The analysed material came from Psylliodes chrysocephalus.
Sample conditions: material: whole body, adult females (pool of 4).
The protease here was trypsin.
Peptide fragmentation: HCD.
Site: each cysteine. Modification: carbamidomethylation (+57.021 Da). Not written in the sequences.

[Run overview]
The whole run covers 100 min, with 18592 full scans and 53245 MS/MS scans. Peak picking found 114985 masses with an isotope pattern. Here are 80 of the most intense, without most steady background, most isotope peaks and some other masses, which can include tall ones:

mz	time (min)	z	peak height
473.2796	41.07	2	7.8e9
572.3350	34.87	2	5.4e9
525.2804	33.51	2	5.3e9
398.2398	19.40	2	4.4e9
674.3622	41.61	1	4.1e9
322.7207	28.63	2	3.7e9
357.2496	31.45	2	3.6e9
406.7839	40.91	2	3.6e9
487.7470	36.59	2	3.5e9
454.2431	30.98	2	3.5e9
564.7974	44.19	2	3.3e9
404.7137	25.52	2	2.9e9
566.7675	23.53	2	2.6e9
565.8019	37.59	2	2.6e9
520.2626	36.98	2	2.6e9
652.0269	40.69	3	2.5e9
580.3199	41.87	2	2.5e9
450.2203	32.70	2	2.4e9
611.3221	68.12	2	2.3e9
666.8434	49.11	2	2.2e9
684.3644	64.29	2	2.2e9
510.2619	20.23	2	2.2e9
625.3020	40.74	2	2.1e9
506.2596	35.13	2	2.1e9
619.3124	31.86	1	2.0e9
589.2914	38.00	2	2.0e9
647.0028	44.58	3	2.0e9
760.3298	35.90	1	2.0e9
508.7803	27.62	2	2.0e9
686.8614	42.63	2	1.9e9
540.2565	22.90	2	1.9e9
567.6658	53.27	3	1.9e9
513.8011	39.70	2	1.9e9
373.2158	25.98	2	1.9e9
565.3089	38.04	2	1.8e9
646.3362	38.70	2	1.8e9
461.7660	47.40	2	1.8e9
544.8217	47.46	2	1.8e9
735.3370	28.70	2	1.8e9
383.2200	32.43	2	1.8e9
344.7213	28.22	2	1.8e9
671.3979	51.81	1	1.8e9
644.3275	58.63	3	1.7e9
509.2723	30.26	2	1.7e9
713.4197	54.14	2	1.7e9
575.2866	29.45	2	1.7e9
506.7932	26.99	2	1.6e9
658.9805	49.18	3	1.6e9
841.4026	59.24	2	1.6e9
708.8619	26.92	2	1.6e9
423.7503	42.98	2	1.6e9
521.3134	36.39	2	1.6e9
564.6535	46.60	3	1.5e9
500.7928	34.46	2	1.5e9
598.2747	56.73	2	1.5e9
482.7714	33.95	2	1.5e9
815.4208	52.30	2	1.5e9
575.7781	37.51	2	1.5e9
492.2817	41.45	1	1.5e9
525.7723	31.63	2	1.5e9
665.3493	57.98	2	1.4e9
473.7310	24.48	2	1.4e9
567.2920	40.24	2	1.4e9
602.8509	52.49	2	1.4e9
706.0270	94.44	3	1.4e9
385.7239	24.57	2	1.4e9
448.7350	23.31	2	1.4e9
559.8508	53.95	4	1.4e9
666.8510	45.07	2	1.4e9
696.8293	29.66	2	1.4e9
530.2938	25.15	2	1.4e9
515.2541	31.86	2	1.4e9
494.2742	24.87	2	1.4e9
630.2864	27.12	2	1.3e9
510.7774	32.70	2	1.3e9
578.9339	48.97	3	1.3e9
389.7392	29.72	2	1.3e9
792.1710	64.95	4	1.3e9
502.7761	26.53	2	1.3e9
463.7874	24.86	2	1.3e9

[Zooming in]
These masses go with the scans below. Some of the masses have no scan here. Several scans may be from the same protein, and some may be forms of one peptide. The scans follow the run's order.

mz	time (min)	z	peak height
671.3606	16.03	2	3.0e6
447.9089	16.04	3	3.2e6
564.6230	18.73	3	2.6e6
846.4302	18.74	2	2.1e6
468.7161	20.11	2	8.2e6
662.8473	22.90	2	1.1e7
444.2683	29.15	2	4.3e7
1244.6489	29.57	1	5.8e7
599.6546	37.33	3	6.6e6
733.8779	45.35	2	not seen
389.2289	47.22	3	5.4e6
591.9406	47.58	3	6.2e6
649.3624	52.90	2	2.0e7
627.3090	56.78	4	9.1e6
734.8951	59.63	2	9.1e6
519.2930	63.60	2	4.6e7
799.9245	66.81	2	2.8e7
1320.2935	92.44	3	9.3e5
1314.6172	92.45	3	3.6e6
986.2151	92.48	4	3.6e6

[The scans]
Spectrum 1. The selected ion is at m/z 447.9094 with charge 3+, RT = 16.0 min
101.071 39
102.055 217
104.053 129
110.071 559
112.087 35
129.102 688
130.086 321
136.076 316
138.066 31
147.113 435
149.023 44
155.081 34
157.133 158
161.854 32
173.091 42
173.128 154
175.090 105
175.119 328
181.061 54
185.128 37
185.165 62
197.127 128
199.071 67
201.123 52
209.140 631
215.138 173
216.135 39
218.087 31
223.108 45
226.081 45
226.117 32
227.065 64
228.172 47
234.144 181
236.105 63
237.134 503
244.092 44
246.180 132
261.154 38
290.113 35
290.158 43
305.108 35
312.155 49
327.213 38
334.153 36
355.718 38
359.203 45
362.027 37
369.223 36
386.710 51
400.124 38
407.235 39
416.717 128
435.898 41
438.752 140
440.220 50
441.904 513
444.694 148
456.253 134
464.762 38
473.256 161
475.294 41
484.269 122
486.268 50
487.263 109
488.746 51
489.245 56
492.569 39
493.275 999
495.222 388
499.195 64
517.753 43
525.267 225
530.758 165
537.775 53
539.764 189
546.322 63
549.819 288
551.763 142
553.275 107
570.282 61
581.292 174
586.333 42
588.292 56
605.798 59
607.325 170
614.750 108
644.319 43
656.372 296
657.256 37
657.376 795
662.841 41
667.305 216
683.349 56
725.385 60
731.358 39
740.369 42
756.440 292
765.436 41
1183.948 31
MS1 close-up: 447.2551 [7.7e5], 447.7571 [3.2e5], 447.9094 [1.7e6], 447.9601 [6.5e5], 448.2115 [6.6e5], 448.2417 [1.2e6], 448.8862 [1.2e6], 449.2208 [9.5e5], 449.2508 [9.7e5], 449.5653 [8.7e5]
Fragment matches:
147.113	y1 +K
246.180	y2 +V
475.294	y5 +GAT
546.322	y6 +A
386.710	y8(2+) +PE
464.762	y9(2+) +R
493.275	y10(2+) +G
549.819	y11(2+) +I
607.325	y12(2+) +D
244.092	b2 +QD
129.102	y1-18
130.086	y1-17
228.172	y2-18
201.123	y4-17(2+)
456.253	y9-17(2+)
484.269	y10-18(2+)
226.081	b2-18
227.065	b2-17
553.275	b5-17
489.245	b10-18(2+)
539.764	b11-18(2+)
101.071	a1
441.904	p-18(3+)
327.213	int(IGR)
102.055	immonium E
112.087	immonium R-17
Best hit: QDIGRPEAGATVK [almost certain, 99%]

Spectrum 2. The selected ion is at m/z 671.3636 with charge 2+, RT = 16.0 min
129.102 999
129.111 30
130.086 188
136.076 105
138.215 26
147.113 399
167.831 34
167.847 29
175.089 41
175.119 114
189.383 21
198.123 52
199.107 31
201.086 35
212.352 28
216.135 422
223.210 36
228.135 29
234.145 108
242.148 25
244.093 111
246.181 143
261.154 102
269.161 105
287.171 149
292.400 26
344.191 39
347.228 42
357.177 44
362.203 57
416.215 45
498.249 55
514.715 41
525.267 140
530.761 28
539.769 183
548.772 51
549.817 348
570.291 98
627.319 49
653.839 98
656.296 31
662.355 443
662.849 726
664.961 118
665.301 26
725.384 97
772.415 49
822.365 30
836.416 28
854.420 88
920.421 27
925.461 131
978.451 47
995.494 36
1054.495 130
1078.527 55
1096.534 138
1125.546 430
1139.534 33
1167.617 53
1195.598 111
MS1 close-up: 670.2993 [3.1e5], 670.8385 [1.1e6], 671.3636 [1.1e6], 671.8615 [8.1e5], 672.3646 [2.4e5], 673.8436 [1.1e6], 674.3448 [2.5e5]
The same neutral mass as scan 1, in a different charge state and at about the same time. The peaks in common include scan 1's b2, y1, y2 and y11(2+).
Fragment matches:
147.113	y1 +K
246.181	y2 +V
347.228	y3 +T
772.415	y8
549.817	y11(2+) +IGR
244.093	b2 +QD
357.177	b3 +I
995.494	b10
498.249	b10(2+)
1096.534	b11 +T
548.772	b11(2+)
1195.598	b12 +V
129.102	y1-18
130.086	y1-17
1078.527	b11-18
539.769	b11-18(2+)
1167.617	a12
662.355	p-18(2+)
662.849	p-17(2+)
201.086	int(EA)
Best hit: QDIGRPEAGATVK [highly likely, 90%]
Probably co-isolated: SKAEAESLYQSK (2+), giving b2 216.135, y2 234.145, b3 287.171, y3 362.203, b4 416.215, y4 525.267, y6 725.384, y7 854.420, y8 925.461, y10 1125.546

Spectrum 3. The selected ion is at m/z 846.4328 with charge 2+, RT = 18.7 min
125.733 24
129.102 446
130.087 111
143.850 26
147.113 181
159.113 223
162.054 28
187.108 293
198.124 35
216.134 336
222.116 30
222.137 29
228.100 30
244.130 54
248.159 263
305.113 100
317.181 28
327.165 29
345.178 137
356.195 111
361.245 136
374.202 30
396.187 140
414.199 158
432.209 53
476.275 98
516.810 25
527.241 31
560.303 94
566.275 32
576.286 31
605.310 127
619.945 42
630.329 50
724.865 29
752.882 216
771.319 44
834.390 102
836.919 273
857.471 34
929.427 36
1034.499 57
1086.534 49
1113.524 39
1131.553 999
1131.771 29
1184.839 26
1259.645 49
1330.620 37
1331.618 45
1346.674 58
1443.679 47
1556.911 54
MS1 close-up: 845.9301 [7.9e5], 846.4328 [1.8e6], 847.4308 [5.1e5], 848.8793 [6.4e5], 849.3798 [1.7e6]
Fragment matches:
147.113	y1 +K
248.159	y2 +T
361.245	y3 +L
476.275	y4 +D
605.310	y5 +E
834.390	y7 +ND
1034.499	y9 +TV
1131.553	y10 +P
566.275	y10(2+)
1259.645	y11 +K
630.329	y11(2+)
1346.674	y12 +S
752.882	y14(2+) +GT
187.108	b2 +SV
244.130	b3 +G
345.178	b4 +T
432.209	b5 +S
560.303	b6 +K
857.471	b9 +PTV
1086.534	b11 +ND
1330.620	b13 +ED
1443.679	b14 +L
129.102	y1-18
130.087	y1-17
1113.524	y10-18
327.165	b4-18
414.199	b5-18
159.113	a2
216.134	a3
317.181	a4
836.919	p-18(2+)
374.202	int(GTSK)
1331.618	b13+i
Best hit: SVGTSKPTVNDEDLTK picked at isotope +1 [almost certain, 99%]

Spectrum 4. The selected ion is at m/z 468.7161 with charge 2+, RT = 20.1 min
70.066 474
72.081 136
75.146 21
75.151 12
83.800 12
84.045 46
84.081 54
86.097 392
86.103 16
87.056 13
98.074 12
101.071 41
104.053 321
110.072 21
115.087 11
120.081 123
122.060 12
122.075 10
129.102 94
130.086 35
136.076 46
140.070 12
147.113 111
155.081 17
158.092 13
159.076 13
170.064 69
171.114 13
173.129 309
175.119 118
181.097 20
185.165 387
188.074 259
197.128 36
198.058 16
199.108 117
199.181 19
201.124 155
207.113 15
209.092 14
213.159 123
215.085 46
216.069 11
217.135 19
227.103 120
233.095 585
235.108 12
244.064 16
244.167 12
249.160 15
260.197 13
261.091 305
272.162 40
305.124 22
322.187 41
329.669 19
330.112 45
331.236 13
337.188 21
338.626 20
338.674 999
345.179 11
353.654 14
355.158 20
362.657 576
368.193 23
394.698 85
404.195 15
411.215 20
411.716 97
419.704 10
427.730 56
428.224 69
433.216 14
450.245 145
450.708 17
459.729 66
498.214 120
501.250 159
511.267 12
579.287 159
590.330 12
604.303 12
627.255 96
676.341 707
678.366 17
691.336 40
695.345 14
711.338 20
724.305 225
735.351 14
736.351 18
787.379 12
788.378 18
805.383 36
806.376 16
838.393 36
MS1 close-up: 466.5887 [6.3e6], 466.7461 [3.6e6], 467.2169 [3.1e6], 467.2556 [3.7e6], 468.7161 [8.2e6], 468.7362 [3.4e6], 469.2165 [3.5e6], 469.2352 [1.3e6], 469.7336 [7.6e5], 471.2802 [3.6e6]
Fragment matches:
175.119	y1 +R
322.187	y2 +F
450.245	y3 +Q
579.287	y4 +E
676.341	y5 +P
338.674	y5(2+)
805.383	y6 +E
261.091	b2 +ME
158.092	y1-17
433.216	y3-17
329.669	y5-18(2+)
787.379	y6-18
233.095	a2
199.108	int(EP-28)
209.092	int(EP-18)
227.103	int(EP)
355.158	int(PEQ)
70.066	immonium P
84.045	immonium E-18
101.071	immonium Q
104.053	immonium M
120.081	immonium F
Best hit: MEPEQFR [almost certain, 99%]

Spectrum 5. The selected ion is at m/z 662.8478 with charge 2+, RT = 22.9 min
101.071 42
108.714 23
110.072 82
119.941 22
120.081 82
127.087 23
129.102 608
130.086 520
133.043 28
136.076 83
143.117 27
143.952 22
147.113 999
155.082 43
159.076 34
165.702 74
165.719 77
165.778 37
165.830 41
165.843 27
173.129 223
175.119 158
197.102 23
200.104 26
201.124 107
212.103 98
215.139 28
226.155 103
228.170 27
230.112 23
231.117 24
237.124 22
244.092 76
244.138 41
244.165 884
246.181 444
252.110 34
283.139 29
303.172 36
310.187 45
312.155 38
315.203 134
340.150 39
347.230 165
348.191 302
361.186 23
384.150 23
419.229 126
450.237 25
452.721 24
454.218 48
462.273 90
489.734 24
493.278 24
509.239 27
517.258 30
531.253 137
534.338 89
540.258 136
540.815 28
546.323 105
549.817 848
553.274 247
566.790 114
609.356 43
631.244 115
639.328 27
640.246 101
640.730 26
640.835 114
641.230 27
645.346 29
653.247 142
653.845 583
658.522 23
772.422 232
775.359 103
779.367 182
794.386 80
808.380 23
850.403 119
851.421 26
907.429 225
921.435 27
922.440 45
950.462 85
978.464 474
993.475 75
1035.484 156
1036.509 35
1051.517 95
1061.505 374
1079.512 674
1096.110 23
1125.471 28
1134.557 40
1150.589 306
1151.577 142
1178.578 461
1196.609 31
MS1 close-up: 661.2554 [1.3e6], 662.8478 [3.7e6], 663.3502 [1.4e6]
Compared with scan 1, the neutral mass is about 17.03 Da lighter. Recurring here: scan 1's y1, y2, y6, y10(2+) and y11(2+).
Fragment matches:
147.113	y1 +K
246.181	y2 +V
347.230	y3 +T
546.323	y6 +AGA
772.422	y8 +PE
493.278	y10(2+) +GR
549.817	y11(2+) +I
340.150	b3 +[Gln->pyro-Glu]-QDI
553.274	b5 +GR
779.367	b7 +PE
850.403	b8 +A
907.429	b9 +G
454.218	b9(2+)
978.464	b10 +A
489.734	b10(2+)
1079.512	b11 +T
540.258	b11(2+)
1178.578	b12 +V
129.102	y1-18
130.086	y1-17
228.170	y2-18
540.815	y11-18(2+)
1061.505	b11-18
531.253	b11-18(2+)
312.155	a3
1051.517	a11
1150.589	a12
653.845	p-18(2+)
173.129	int(TV-28)
200.104	int(AGA)
201.124	int(TV)
212.103	int(GAT-18)
230.112	int(GAT)
101.071	immonium Q
Best hit: [Gln->pyro-Glu]-QDIGRPEAGATVK [almost certain, 99%]

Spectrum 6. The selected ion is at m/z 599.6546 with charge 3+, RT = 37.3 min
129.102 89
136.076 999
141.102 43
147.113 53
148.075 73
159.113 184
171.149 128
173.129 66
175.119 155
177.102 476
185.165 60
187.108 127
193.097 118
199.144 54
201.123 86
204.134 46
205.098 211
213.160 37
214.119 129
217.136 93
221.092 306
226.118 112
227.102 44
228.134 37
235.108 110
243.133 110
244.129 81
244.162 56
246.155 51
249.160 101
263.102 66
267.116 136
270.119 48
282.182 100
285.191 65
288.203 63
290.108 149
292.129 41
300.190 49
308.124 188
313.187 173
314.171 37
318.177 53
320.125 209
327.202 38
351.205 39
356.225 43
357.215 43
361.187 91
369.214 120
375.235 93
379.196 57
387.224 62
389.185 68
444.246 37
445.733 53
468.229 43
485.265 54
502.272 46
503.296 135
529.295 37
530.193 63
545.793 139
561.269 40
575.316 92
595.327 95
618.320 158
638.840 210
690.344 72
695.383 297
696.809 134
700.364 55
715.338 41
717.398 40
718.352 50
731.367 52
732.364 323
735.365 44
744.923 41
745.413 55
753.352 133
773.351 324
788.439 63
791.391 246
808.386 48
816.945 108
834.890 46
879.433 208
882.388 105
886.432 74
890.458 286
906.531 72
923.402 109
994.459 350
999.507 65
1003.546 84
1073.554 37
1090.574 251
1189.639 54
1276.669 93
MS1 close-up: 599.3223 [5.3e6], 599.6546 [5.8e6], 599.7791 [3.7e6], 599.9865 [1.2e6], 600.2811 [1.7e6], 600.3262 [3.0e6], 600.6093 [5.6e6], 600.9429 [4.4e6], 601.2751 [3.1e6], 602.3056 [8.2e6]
Fragment matches:
147.113	y1 +K
204.134	y2 +G
318.177	y3 +N
575.316	y5 +KE
690.344	y6 +D
791.391	y7 +T
890.458	y8 +V
445.733	y8(2+)
1003.546	y9 +I
502.272	y9(2+)
1090.574	y10 +S
545.793	y10(2+)
1189.639	y11 +V
595.327	y11(2+)
1276.669	y12 +S
638.840	y12(2+)
695.383	y13(2+) +L
744.923	y14(2+) +V
788.439	y15(2+) +S
816.945	y16(2+) +G
221.092	b2 +YG
308.124	b3 +S
129.102	y1-18
187.108	y2-17
1073.554	y10-17
389.185	b4-18
193.097	a2
226.118	int(GSV-18)
244.129	int(GSV)
282.182	int(SVL-18)
300.190	int(SVL)
357.215	int(GSVL)
387.224	int(SVLS)
444.246	int(VTDK)
136.076	immonium Y
Best hit: YGSVLSVSIVTDKENGK picked at isotope +1 [almost certain, 99%]

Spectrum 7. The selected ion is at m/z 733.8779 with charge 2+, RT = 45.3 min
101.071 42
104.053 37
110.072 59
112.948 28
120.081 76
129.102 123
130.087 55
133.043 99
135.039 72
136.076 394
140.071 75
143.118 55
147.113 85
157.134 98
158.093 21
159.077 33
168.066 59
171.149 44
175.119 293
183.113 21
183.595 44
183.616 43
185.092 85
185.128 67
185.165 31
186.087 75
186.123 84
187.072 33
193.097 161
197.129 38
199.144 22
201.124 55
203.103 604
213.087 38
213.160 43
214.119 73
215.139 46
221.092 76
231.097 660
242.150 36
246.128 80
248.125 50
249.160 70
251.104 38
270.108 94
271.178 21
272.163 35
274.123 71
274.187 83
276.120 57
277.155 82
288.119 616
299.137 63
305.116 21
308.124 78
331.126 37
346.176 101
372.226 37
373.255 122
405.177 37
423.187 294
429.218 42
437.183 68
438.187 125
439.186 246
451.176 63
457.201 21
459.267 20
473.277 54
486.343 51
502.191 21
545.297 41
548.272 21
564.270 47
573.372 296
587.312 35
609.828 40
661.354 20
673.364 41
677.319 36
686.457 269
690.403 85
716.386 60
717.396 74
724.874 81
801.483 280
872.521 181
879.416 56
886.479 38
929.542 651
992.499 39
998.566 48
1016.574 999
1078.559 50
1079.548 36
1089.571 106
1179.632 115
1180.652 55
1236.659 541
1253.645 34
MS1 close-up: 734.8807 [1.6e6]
Fragment matches:
175.119	y1 +R
274.187	y2 +V
373.255	y3 +V
486.343	y4 +I
573.372	y5 +S
686.457	y6 +I
801.483	y7 +D
872.521	y8 +A
929.542	y9 +G
1016.574	y10 +S
1179.632	y11 +Y
1236.659	y12 +G
231.097	b2 +TE
288.119	b3 +G
158.093	y1-17
998.566	y10-18
609.828	y12-18(2+)
213.087	b2-18
270.108	b3-18
203.103	a2
724.874	p-18(2+)
159.077	int(EG-28)
171.149	int(VV-28)
183.113	int(IS-18)
185.165	int(IV-28)
187.072	int(EG)
193.097	int(GY-28)
199.144	int(VV)
201.124	int(IS)
213.160	int(IV)
221.092	int(GY)
251.104	int(YS)
308.124	int(GYS)
331.126	int(SGAD)
136.076	immonium Y
Best hit: TEGYSGADISIVVR [almost certain, 99%]

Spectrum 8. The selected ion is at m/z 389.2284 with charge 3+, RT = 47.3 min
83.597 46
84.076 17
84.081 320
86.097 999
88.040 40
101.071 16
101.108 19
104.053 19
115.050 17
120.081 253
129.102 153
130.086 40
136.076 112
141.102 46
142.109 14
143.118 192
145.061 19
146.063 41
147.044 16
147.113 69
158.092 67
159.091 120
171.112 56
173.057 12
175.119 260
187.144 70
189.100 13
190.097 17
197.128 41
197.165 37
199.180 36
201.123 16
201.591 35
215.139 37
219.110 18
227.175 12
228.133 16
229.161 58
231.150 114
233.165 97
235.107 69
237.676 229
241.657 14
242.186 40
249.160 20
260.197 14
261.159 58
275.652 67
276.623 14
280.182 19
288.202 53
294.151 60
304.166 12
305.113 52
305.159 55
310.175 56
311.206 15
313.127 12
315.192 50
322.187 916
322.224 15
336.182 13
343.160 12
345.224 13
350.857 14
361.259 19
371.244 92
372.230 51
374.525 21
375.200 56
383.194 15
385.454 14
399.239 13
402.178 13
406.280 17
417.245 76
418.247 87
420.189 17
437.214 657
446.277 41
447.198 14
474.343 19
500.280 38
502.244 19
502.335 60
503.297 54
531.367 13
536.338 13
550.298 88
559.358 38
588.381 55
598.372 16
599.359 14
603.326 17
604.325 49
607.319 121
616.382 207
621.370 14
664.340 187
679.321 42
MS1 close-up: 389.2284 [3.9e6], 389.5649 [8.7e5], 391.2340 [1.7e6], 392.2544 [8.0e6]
Fragment matches:
175.119	y1 +R
322.187	y2 +F
437.214	y3 +D
219.110	y3(2+)
550.298	y4 +L
275.652	y4(2+)
607.319	y5 +G
304.166	y5(2+)
664.340	y6 +G
242.186	b2 +KL
502.335	b4 +FI
559.358	b5 +G
280.182	b5(2+)
616.382	b6 +G
158.092	y1-17
305.159	y2-17
420.189	y3-17
371.244	b3-18
372.230	b3-17
598.372	b6-18
599.359	b6-17
101.108	a1
361.259	a3
474.343	a4
531.367	a5
115.050	int(GG)
143.118	int(IG-28)
171.112	int(IG)
228.133	int(IGG)
233.165	int(LF-28)
261.159	int(LF)
343.160	int(GGLD)
375.200	int(FIGG)
84.081	immonium K-17
86.097	immonium L/I
88.040	immonium D
120.081	immonium F
Best hit: KLFIGGLDFR [almost certain, 99%]

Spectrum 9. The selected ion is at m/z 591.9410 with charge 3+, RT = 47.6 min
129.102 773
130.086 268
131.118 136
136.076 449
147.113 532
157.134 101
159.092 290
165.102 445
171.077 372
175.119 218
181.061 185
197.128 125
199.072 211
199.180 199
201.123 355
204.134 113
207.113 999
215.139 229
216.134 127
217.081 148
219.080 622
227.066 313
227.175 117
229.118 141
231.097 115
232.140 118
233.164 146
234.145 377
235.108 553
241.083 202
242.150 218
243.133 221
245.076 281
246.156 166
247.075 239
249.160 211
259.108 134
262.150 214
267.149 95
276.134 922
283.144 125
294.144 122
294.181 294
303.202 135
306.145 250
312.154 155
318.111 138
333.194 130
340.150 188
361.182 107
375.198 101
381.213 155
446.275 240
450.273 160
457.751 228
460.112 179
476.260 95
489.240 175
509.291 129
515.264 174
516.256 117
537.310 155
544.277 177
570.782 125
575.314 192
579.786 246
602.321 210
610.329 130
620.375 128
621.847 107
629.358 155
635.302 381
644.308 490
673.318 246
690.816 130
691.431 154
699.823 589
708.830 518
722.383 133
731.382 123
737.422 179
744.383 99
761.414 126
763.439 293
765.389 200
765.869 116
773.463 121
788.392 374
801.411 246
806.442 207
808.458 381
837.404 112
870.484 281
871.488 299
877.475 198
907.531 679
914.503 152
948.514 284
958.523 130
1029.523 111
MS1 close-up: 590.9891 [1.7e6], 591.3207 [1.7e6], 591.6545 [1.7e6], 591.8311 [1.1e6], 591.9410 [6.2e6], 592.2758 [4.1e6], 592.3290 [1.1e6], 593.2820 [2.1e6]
Fragment matches:
147.113	y1 +K
234.145	y2 +S
381.213	y3 +F
544.277	y4 +Y
673.318	y5 +E
801.411	y6 +K
914.503	y7 +L
457.751	y7(2+)
1029.523	y8 +D
515.264	y8(2+)
579.786	y9(2+) +E
644.308	y10(2+) +E
708.830	y11(2+) +E
245.076	b2 +ED
129.102	y1-18
130.086	y1-17
216.134	y2-18
570.782	y9-18(2+)
635.302	y10-18(2+)
699.823	y11-18(2+)
227.066	b2-18
340.150	b3-18
217.081	a2
136.076	immonium Y
Best hit: EDLEEEDLKEYFSK [almost certain, 99%]

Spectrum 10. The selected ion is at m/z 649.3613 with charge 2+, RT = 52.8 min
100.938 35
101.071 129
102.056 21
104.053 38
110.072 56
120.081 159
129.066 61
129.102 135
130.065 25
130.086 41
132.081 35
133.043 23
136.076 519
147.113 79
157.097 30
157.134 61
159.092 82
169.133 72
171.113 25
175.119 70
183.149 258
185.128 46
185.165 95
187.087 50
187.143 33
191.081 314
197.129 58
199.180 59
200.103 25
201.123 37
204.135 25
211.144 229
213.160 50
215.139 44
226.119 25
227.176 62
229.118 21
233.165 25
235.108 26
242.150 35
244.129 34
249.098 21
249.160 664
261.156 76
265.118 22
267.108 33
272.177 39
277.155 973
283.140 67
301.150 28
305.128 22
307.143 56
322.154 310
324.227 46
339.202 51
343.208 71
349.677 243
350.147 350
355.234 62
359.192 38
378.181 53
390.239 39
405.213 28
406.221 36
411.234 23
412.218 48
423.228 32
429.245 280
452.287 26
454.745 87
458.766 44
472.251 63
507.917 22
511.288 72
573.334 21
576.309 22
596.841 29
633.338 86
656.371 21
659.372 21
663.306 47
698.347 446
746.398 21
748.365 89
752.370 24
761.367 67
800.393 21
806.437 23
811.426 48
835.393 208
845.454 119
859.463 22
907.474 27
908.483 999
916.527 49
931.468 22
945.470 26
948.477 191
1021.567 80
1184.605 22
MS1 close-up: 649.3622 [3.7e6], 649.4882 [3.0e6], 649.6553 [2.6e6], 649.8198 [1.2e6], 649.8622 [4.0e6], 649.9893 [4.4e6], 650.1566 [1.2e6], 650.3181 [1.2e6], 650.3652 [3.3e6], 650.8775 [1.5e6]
Fragment matches:
175.119	y1 +R
343.208	y3 +PA
472.251	y4 +E
301.150	y5(2+) +E
698.347	y6 +P
349.677	y6(2+)
811.426	y7 +L
406.221	y7(2+)
908.483	y8 +P
454.745	y8(2+)
1021.567	y9 +I
511.288	y9(2+)
277.155	b2 +IY
390.239	b3 +I
249.160	a2
183.149	int(IP-28)
211.144	int(IP)
324.227	int(IPL)
102.056	immonium E
136.076	immonium Y
Best hit: IYIPLPEEPAR [almost certain, 99%]

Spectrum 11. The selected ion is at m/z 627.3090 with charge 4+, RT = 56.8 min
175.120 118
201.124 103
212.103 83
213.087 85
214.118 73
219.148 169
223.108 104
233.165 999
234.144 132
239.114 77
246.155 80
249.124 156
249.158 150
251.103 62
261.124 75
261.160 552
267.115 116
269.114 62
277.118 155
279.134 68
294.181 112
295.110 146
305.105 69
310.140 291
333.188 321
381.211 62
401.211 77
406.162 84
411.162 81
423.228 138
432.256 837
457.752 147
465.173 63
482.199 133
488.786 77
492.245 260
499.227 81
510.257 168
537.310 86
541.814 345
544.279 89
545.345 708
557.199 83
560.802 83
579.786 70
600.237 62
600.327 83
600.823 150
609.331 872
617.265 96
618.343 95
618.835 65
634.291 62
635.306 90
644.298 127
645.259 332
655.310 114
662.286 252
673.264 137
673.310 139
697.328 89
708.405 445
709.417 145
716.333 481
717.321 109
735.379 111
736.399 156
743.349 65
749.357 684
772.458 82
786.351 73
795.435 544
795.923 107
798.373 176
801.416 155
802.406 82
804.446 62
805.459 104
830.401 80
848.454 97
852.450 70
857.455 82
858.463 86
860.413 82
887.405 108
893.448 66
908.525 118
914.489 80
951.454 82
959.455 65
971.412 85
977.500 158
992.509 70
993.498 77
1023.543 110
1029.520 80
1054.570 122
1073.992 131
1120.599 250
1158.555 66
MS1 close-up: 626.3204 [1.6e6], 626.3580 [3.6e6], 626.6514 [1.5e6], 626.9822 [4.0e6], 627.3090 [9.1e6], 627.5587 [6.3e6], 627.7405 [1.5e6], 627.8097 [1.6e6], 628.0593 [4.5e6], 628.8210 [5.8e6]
Against scan 9, this peptide measures about 732.41 Da heavier. Recurring here: that scan's y4, y5, y6, y7, y7(2+), y8, y9(2+) and y10(2+).
Fragment matches:
234.144	y2 +SK
381.211	y3 +F
544.279	y4 +Y
673.310	y5 +E
801.416	y6 +K
401.211	y6(2+)
914.489	y7 +L
457.752	y7(2+)
1029.520	y8 +D
1158.555	y9 +E
579.786	y9(2+)
644.298	y10(2+) +E
887.405	y14(2+)
951.454	y15(2+) +K
697.328	y17(3+) +GM
1073.992	y18(2+) +G
716.333	y18(3+)
749.357	y19(3+) +V
798.373	y20(3+) +F
261.160	b2 +LF
655.310	y5-18
635.306	y10-18(2+)
959.455	b9-18
233.165	a2
214.118	int(VGG)
Best hit: LFVGGMKEDLEEEDLKEYFSK [almost certain, 99%]

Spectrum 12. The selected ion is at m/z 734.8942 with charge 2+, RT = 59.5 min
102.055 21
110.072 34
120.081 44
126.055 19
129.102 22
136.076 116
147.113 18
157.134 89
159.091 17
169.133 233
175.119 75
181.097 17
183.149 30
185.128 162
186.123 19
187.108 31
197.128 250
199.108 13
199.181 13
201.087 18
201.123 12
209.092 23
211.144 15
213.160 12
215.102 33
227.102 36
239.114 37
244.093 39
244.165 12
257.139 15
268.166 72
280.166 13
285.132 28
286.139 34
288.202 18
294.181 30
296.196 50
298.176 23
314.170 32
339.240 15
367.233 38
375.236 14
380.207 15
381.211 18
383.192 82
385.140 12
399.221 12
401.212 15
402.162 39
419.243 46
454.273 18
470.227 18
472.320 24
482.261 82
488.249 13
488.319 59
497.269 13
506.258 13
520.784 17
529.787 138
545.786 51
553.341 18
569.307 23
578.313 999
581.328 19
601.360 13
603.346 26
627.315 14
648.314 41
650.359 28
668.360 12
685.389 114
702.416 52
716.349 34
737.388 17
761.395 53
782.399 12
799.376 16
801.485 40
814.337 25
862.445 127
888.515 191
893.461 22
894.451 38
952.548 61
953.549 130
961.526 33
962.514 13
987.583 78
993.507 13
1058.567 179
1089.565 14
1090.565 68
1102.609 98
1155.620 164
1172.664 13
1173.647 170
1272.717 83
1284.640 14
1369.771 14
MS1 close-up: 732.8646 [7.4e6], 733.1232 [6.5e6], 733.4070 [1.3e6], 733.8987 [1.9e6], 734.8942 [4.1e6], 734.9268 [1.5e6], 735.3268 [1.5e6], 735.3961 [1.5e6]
Fragment matches:
175.119	y1 +R
288.202	y2 +L
419.243	y3 +M
648.314	y5 +ND
761.395	y6 +L
862.445	y7 +T
1058.567	y9 +PV
529.787	y9(2+)
1155.620	y10 +P
578.313	y10(2+)
185.128	b2 +LA
314.170	b3 +E
520.784	y9-18(2+)
569.307	y10-18(2+)
157.134	a2
280.166	int(PVT-18)
294.181	int(PPV)
298.176	int(PVT)
102.055	immonium E
Best hit: LAEPPVTLNDMLR [almost certain, 99%]

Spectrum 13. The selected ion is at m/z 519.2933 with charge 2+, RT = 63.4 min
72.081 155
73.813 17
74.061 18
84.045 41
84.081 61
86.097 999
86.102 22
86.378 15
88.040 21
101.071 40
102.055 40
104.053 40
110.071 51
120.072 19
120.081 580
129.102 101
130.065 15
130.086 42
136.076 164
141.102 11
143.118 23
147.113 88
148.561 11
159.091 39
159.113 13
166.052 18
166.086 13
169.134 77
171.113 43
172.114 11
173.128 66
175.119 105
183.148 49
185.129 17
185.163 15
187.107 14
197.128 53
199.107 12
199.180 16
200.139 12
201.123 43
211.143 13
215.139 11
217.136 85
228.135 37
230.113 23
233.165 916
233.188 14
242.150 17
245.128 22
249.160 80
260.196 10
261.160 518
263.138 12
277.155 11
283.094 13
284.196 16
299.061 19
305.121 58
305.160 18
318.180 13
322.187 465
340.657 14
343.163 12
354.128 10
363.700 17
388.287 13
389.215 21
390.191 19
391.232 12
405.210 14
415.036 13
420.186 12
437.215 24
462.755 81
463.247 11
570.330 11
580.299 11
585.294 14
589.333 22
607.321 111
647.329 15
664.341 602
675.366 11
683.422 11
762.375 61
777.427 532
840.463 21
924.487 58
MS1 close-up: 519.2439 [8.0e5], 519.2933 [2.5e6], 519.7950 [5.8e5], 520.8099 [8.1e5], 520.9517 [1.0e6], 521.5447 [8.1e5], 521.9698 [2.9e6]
Relative to scan 8, the neutral mass is about 128.09 Da lighter. The peaks in common include that scan's y1, y2, y3, y5 and y6.
Fragment matches:
175.119	y1 +R
322.187	y2 +F
437.215	y3 +D
607.321	y5 +GL
664.341	y6 +G
777.427	y7 +I
389.215	y7(2+)
924.487	y8 +F
462.755	y8(2+)
261.160	b2 +LF
305.160	y2-17
420.186	y3-17
233.165	a2
143.118	int(IG-28)
171.113	int(IG)
228.135	int(IGG)
318.180	int(FIG)
343.163	int(GGLD)
86.097	immonium L/I
88.040	immonium D
120.081	immonium F
172.114	int(IG)+i
Best hit: LFIGGLDFR [almost certain, 99%]

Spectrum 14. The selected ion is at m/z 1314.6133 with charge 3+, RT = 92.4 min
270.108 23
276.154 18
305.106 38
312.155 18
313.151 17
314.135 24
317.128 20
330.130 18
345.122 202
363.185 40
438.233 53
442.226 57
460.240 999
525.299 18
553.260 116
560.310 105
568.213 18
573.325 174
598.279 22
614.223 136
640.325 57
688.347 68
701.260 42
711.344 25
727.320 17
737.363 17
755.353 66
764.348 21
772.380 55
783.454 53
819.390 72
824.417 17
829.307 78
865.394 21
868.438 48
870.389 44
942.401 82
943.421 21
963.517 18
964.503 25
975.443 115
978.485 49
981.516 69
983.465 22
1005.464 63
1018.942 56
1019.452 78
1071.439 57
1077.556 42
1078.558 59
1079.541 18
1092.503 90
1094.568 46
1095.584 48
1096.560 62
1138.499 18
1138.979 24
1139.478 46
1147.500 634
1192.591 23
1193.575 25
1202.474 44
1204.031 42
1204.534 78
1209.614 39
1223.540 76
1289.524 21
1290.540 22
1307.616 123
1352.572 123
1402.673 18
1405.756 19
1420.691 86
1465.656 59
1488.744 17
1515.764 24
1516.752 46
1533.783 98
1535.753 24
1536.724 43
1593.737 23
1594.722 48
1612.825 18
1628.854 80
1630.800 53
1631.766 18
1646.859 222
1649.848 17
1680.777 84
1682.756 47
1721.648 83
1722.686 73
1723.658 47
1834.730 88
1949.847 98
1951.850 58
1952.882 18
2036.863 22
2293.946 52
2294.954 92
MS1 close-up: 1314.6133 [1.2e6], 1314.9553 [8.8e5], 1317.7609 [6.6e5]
Fragment matches:
276.154	y2 +EK
363.185	y3 +S
460.240	y4 +P
573.325	y5 +I
688.347	y6 +D
819.390	y7 +M
1005.464	y8 +W
1092.503	y9 +S
1223.540	y10 +M
1352.572	y11 +E
1465.656	y12 +I
1536.724	y13 +A
1593.737	y14 +G
1680.777	y15 +S
1949.847	y18 +PGD
975.443	y18(2+)
2036.863	y19 +S
1018.942	y19(2+)
2293.946	y21 +PC
1147.500	y21(2+)
1204.031	y22(2+) +I
438.233	b5
553.260	b6 +D
764.348	b8 +PN
865.394	b9 +T
978.485	b10 +I
1077.556	b11 +V
1192.591	b12 +D
1307.616	b13 +D
1420.691	b14 +L
1533.783	b15 +L
1646.859	b16 +I
442.226	y4-18
1138.499	y21-18(2+)
1138.979	y21-17(2+)
1402.673	b14-18
1515.764	b15-18
1516.752	b15-17
1628.854	b16-18
270.108	int(PGD)
312.155	int(PVD)
313.151	int(PNT)
314.135	int(PSE)
330.130	int(VDD)
345.122	int(PCS)
525.299	int(PNTIV)
614.223	int(PCSPGD)
640.325	int(PNTIVD)
1019.452	y19(2+)+i
1078.558	b11+i
1139.478	y21-17(2+)+i
1204.534	y22(2+)+i
2294.954	y21+i
Best hit: GPSPVDPNTIVDDLLIPCSPGDSGAIEMSWMDIPSEK picked at isotope +2 [almost certain, 99%]

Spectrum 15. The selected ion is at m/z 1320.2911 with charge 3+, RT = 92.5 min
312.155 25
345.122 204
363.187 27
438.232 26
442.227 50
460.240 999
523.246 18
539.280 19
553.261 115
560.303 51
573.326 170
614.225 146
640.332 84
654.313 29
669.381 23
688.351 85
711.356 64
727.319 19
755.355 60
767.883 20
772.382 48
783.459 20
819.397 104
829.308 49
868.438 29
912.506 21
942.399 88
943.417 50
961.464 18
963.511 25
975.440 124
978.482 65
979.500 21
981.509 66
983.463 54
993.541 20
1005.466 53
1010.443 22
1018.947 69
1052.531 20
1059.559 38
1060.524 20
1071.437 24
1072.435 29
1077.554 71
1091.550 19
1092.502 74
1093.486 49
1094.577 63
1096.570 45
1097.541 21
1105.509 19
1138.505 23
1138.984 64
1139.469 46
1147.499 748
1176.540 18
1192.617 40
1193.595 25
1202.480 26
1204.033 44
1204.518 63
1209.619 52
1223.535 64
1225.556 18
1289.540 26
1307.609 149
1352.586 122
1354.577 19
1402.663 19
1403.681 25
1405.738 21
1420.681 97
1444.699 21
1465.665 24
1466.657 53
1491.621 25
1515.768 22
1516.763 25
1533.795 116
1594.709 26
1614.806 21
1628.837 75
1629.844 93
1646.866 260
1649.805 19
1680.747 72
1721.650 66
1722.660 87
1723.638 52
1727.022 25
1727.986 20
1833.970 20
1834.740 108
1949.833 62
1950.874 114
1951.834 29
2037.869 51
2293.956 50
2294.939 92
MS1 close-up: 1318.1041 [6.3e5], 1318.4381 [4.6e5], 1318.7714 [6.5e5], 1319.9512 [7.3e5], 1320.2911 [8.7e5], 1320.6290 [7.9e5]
Fragment matches:
363.187	y3 +SEK
460.240	y4 +P
573.326	y5 +I
688.351	y6 +D
819.397	y7 +M
1005.466	y8 +W
1092.502	y9 +S
1223.535	y10 +M
1352.586	y11 +E
1465.665	y12 +I
1680.747	y15 +SGA
1949.833	y18 +PGD
975.440	y18(2+)
1018.947	y19(2+) +S
438.232	b5
553.261	b6 +D
978.482	b10
1077.554	b11 +V
1307.609	b13 +DD
1420.681	b14 +L
1533.795	b15 +L
1646.866	b16 +I
442.227	y4-18
1010.443	y19-17(2+)
961.464	b10-17
1059.559	b11-18
1060.524	b11-17
1402.663	b14-18
1403.681	b14-17
1515.768	b15-18
1516.763	b15-17
1628.837	b16-18
1629.844	b16-17
312.155	int(PVD)
345.122	int(CSP)
640.332	int(PNTIVD)
1466.657	y12+i
Best hit: GPSPVDPNTIVDDLLIP[Oxidation]CSPGDSGAIEMSWMDIPSEK picked at isotope +3 [highly likely, 95%]

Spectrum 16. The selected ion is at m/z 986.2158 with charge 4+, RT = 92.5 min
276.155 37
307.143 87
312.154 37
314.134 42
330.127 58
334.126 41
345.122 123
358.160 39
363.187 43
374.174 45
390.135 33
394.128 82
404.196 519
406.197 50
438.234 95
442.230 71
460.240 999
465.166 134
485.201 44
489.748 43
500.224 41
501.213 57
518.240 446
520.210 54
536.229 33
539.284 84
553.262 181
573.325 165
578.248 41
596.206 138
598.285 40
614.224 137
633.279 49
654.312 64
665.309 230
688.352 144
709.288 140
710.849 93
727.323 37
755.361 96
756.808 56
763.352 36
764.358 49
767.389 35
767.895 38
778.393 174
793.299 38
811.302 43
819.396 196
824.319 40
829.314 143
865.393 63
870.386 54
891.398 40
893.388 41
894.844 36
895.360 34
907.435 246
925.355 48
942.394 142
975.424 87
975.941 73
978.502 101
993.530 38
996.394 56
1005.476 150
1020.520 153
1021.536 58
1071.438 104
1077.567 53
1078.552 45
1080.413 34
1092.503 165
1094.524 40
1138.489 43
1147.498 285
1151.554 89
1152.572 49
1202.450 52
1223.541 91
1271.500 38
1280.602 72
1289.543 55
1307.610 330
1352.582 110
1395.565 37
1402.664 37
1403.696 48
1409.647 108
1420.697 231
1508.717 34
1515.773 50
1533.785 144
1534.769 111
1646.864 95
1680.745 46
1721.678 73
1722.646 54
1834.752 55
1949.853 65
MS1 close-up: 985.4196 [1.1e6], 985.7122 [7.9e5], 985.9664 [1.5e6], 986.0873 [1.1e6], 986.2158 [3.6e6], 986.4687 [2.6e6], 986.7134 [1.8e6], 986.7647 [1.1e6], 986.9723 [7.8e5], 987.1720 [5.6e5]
Fragment matches:
276.155	y2 +EK
363.187	y3 +S
460.240	y4 +P
573.325	y5 +I
688.352	y6 +D
819.396	y7 +M
1005.476	y8 +W
1092.503	y9 +S
1223.541	y10 +M
1352.582	y11 +E
1680.745	y15
1949.853	y18 +PGD
975.424	y18(2+)
1147.498	y21(2+) +PCS
438.234	b5
553.262	b6 +D
764.358	b8 +PN
1077.567	b11 +TIV
1307.610	b13 +DD
1420.697	b14 +L
1533.785	b15 +L
1646.864	b16 +I
442.230	y4-18
1138.489	y21-18(2+)
1515.773	b15-18
312.154	int(PVD)
314.134	int(PSE)
330.127	int(VDD)
345.122	int(PCS)
374.174	int(IEM)
485.201	int(PGDSGA)
614.224	int(PCSPGD)
Best hit: GPSPVDPNTIVDDLLIPCSPGDSGAIEMSWMDIPSEK picked at isotope +2 [almost certain, 99%]

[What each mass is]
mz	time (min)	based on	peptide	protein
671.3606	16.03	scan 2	QDIGRPEAGATVK	RRM domain-containing protein (A0A9P0D0J8)
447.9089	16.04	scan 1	QDIGRPEAGATVK	RRM domain-containing protein (A0A9P0D0J8)
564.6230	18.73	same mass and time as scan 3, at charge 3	SVGTSKPTVNDEDLTK picked at isotope +1	vesicle-fusing ATPase (A0A9P0CSH2)
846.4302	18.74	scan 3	SVGTSKPTVNDEDLTK picked at isotope +1	vesicle-fusing ATPase (A0A9P0CSH2)
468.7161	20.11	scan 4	MEPEQFR	RRM domain-containing protein (A0A9P0D0J8)
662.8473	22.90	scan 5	[Gln->pyro-Glu]-QDIGRPEAGATVK	RRM domain-containing protein (A0A9P0D0J8)
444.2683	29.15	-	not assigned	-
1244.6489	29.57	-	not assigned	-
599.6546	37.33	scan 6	YGSVLSVSIVTDKENGK picked at isotope +1	RRM domain-containing protein (A0A9P0D0J8)
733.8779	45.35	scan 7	TEGYSGADISIVVR	vesicle-fusing ATPase (A0A9P0CSH2)
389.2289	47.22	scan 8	KLFIGGLDFR	RRM domain-containing protein (A0A9P0D0J8)
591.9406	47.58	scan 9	EDLEEEDLKEYFSK	RRM domain-containing protein (A0A9P0D0J8)
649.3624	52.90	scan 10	IYIPLPEEPAR	vesicle-fusing ATPase (A0A9P0CSH2)
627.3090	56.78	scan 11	LFVGGMKEDLEEEDLKEYFSK	RRM domain-containing protein (A0A9P0D0J8)
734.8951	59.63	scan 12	LAEPPVTLNDMLR	vesicle-fusing ATPase (A0A9P0CSH2)
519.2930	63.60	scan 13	LFIGGLDFR	RRM domain-containing protein (A0A9P0D0J8)
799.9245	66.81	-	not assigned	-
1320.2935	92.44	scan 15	GPSPVDPNTIVDDLLIP[Oxidation]CSPGDSGAIEMSWMDIPSEK picked at isotope +3	vesicle-fusing ATPase (A0A9P0CSH2)
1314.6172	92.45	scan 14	GPSPVDPNTIVDDLLIPCSPGDSGAIEMSWMDIPSEK picked at isotope +2	vesicle-fusing ATPase (A0A9P0CSH2)
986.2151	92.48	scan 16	GPSPVDPNTIVDDLLIPCSPGDSGAIEMSWMDIPSEK picked at isotope +2	vesicle-fusing ATPase (A0A9P0CSH2)

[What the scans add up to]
- Scans 1, 2, 4, 5, 6, 8, 9, 11 and 13: 7 peptides of RRM domain-containing protein (PSYICH_LOCUS10035, A0A9P0D0J8). These scans cover residues 16-32, 101-113 and 115-152 of its 355 residues.
- Scans 3, 7, 10, 12, 14, 15 and 16: 5 peptides of vesicle-fusing ATPase (PSYICH_LOCUS7546, A0A9P0CSH2). These scans cover residues 288-298, 325-338 and 359-424 of its 436 residues.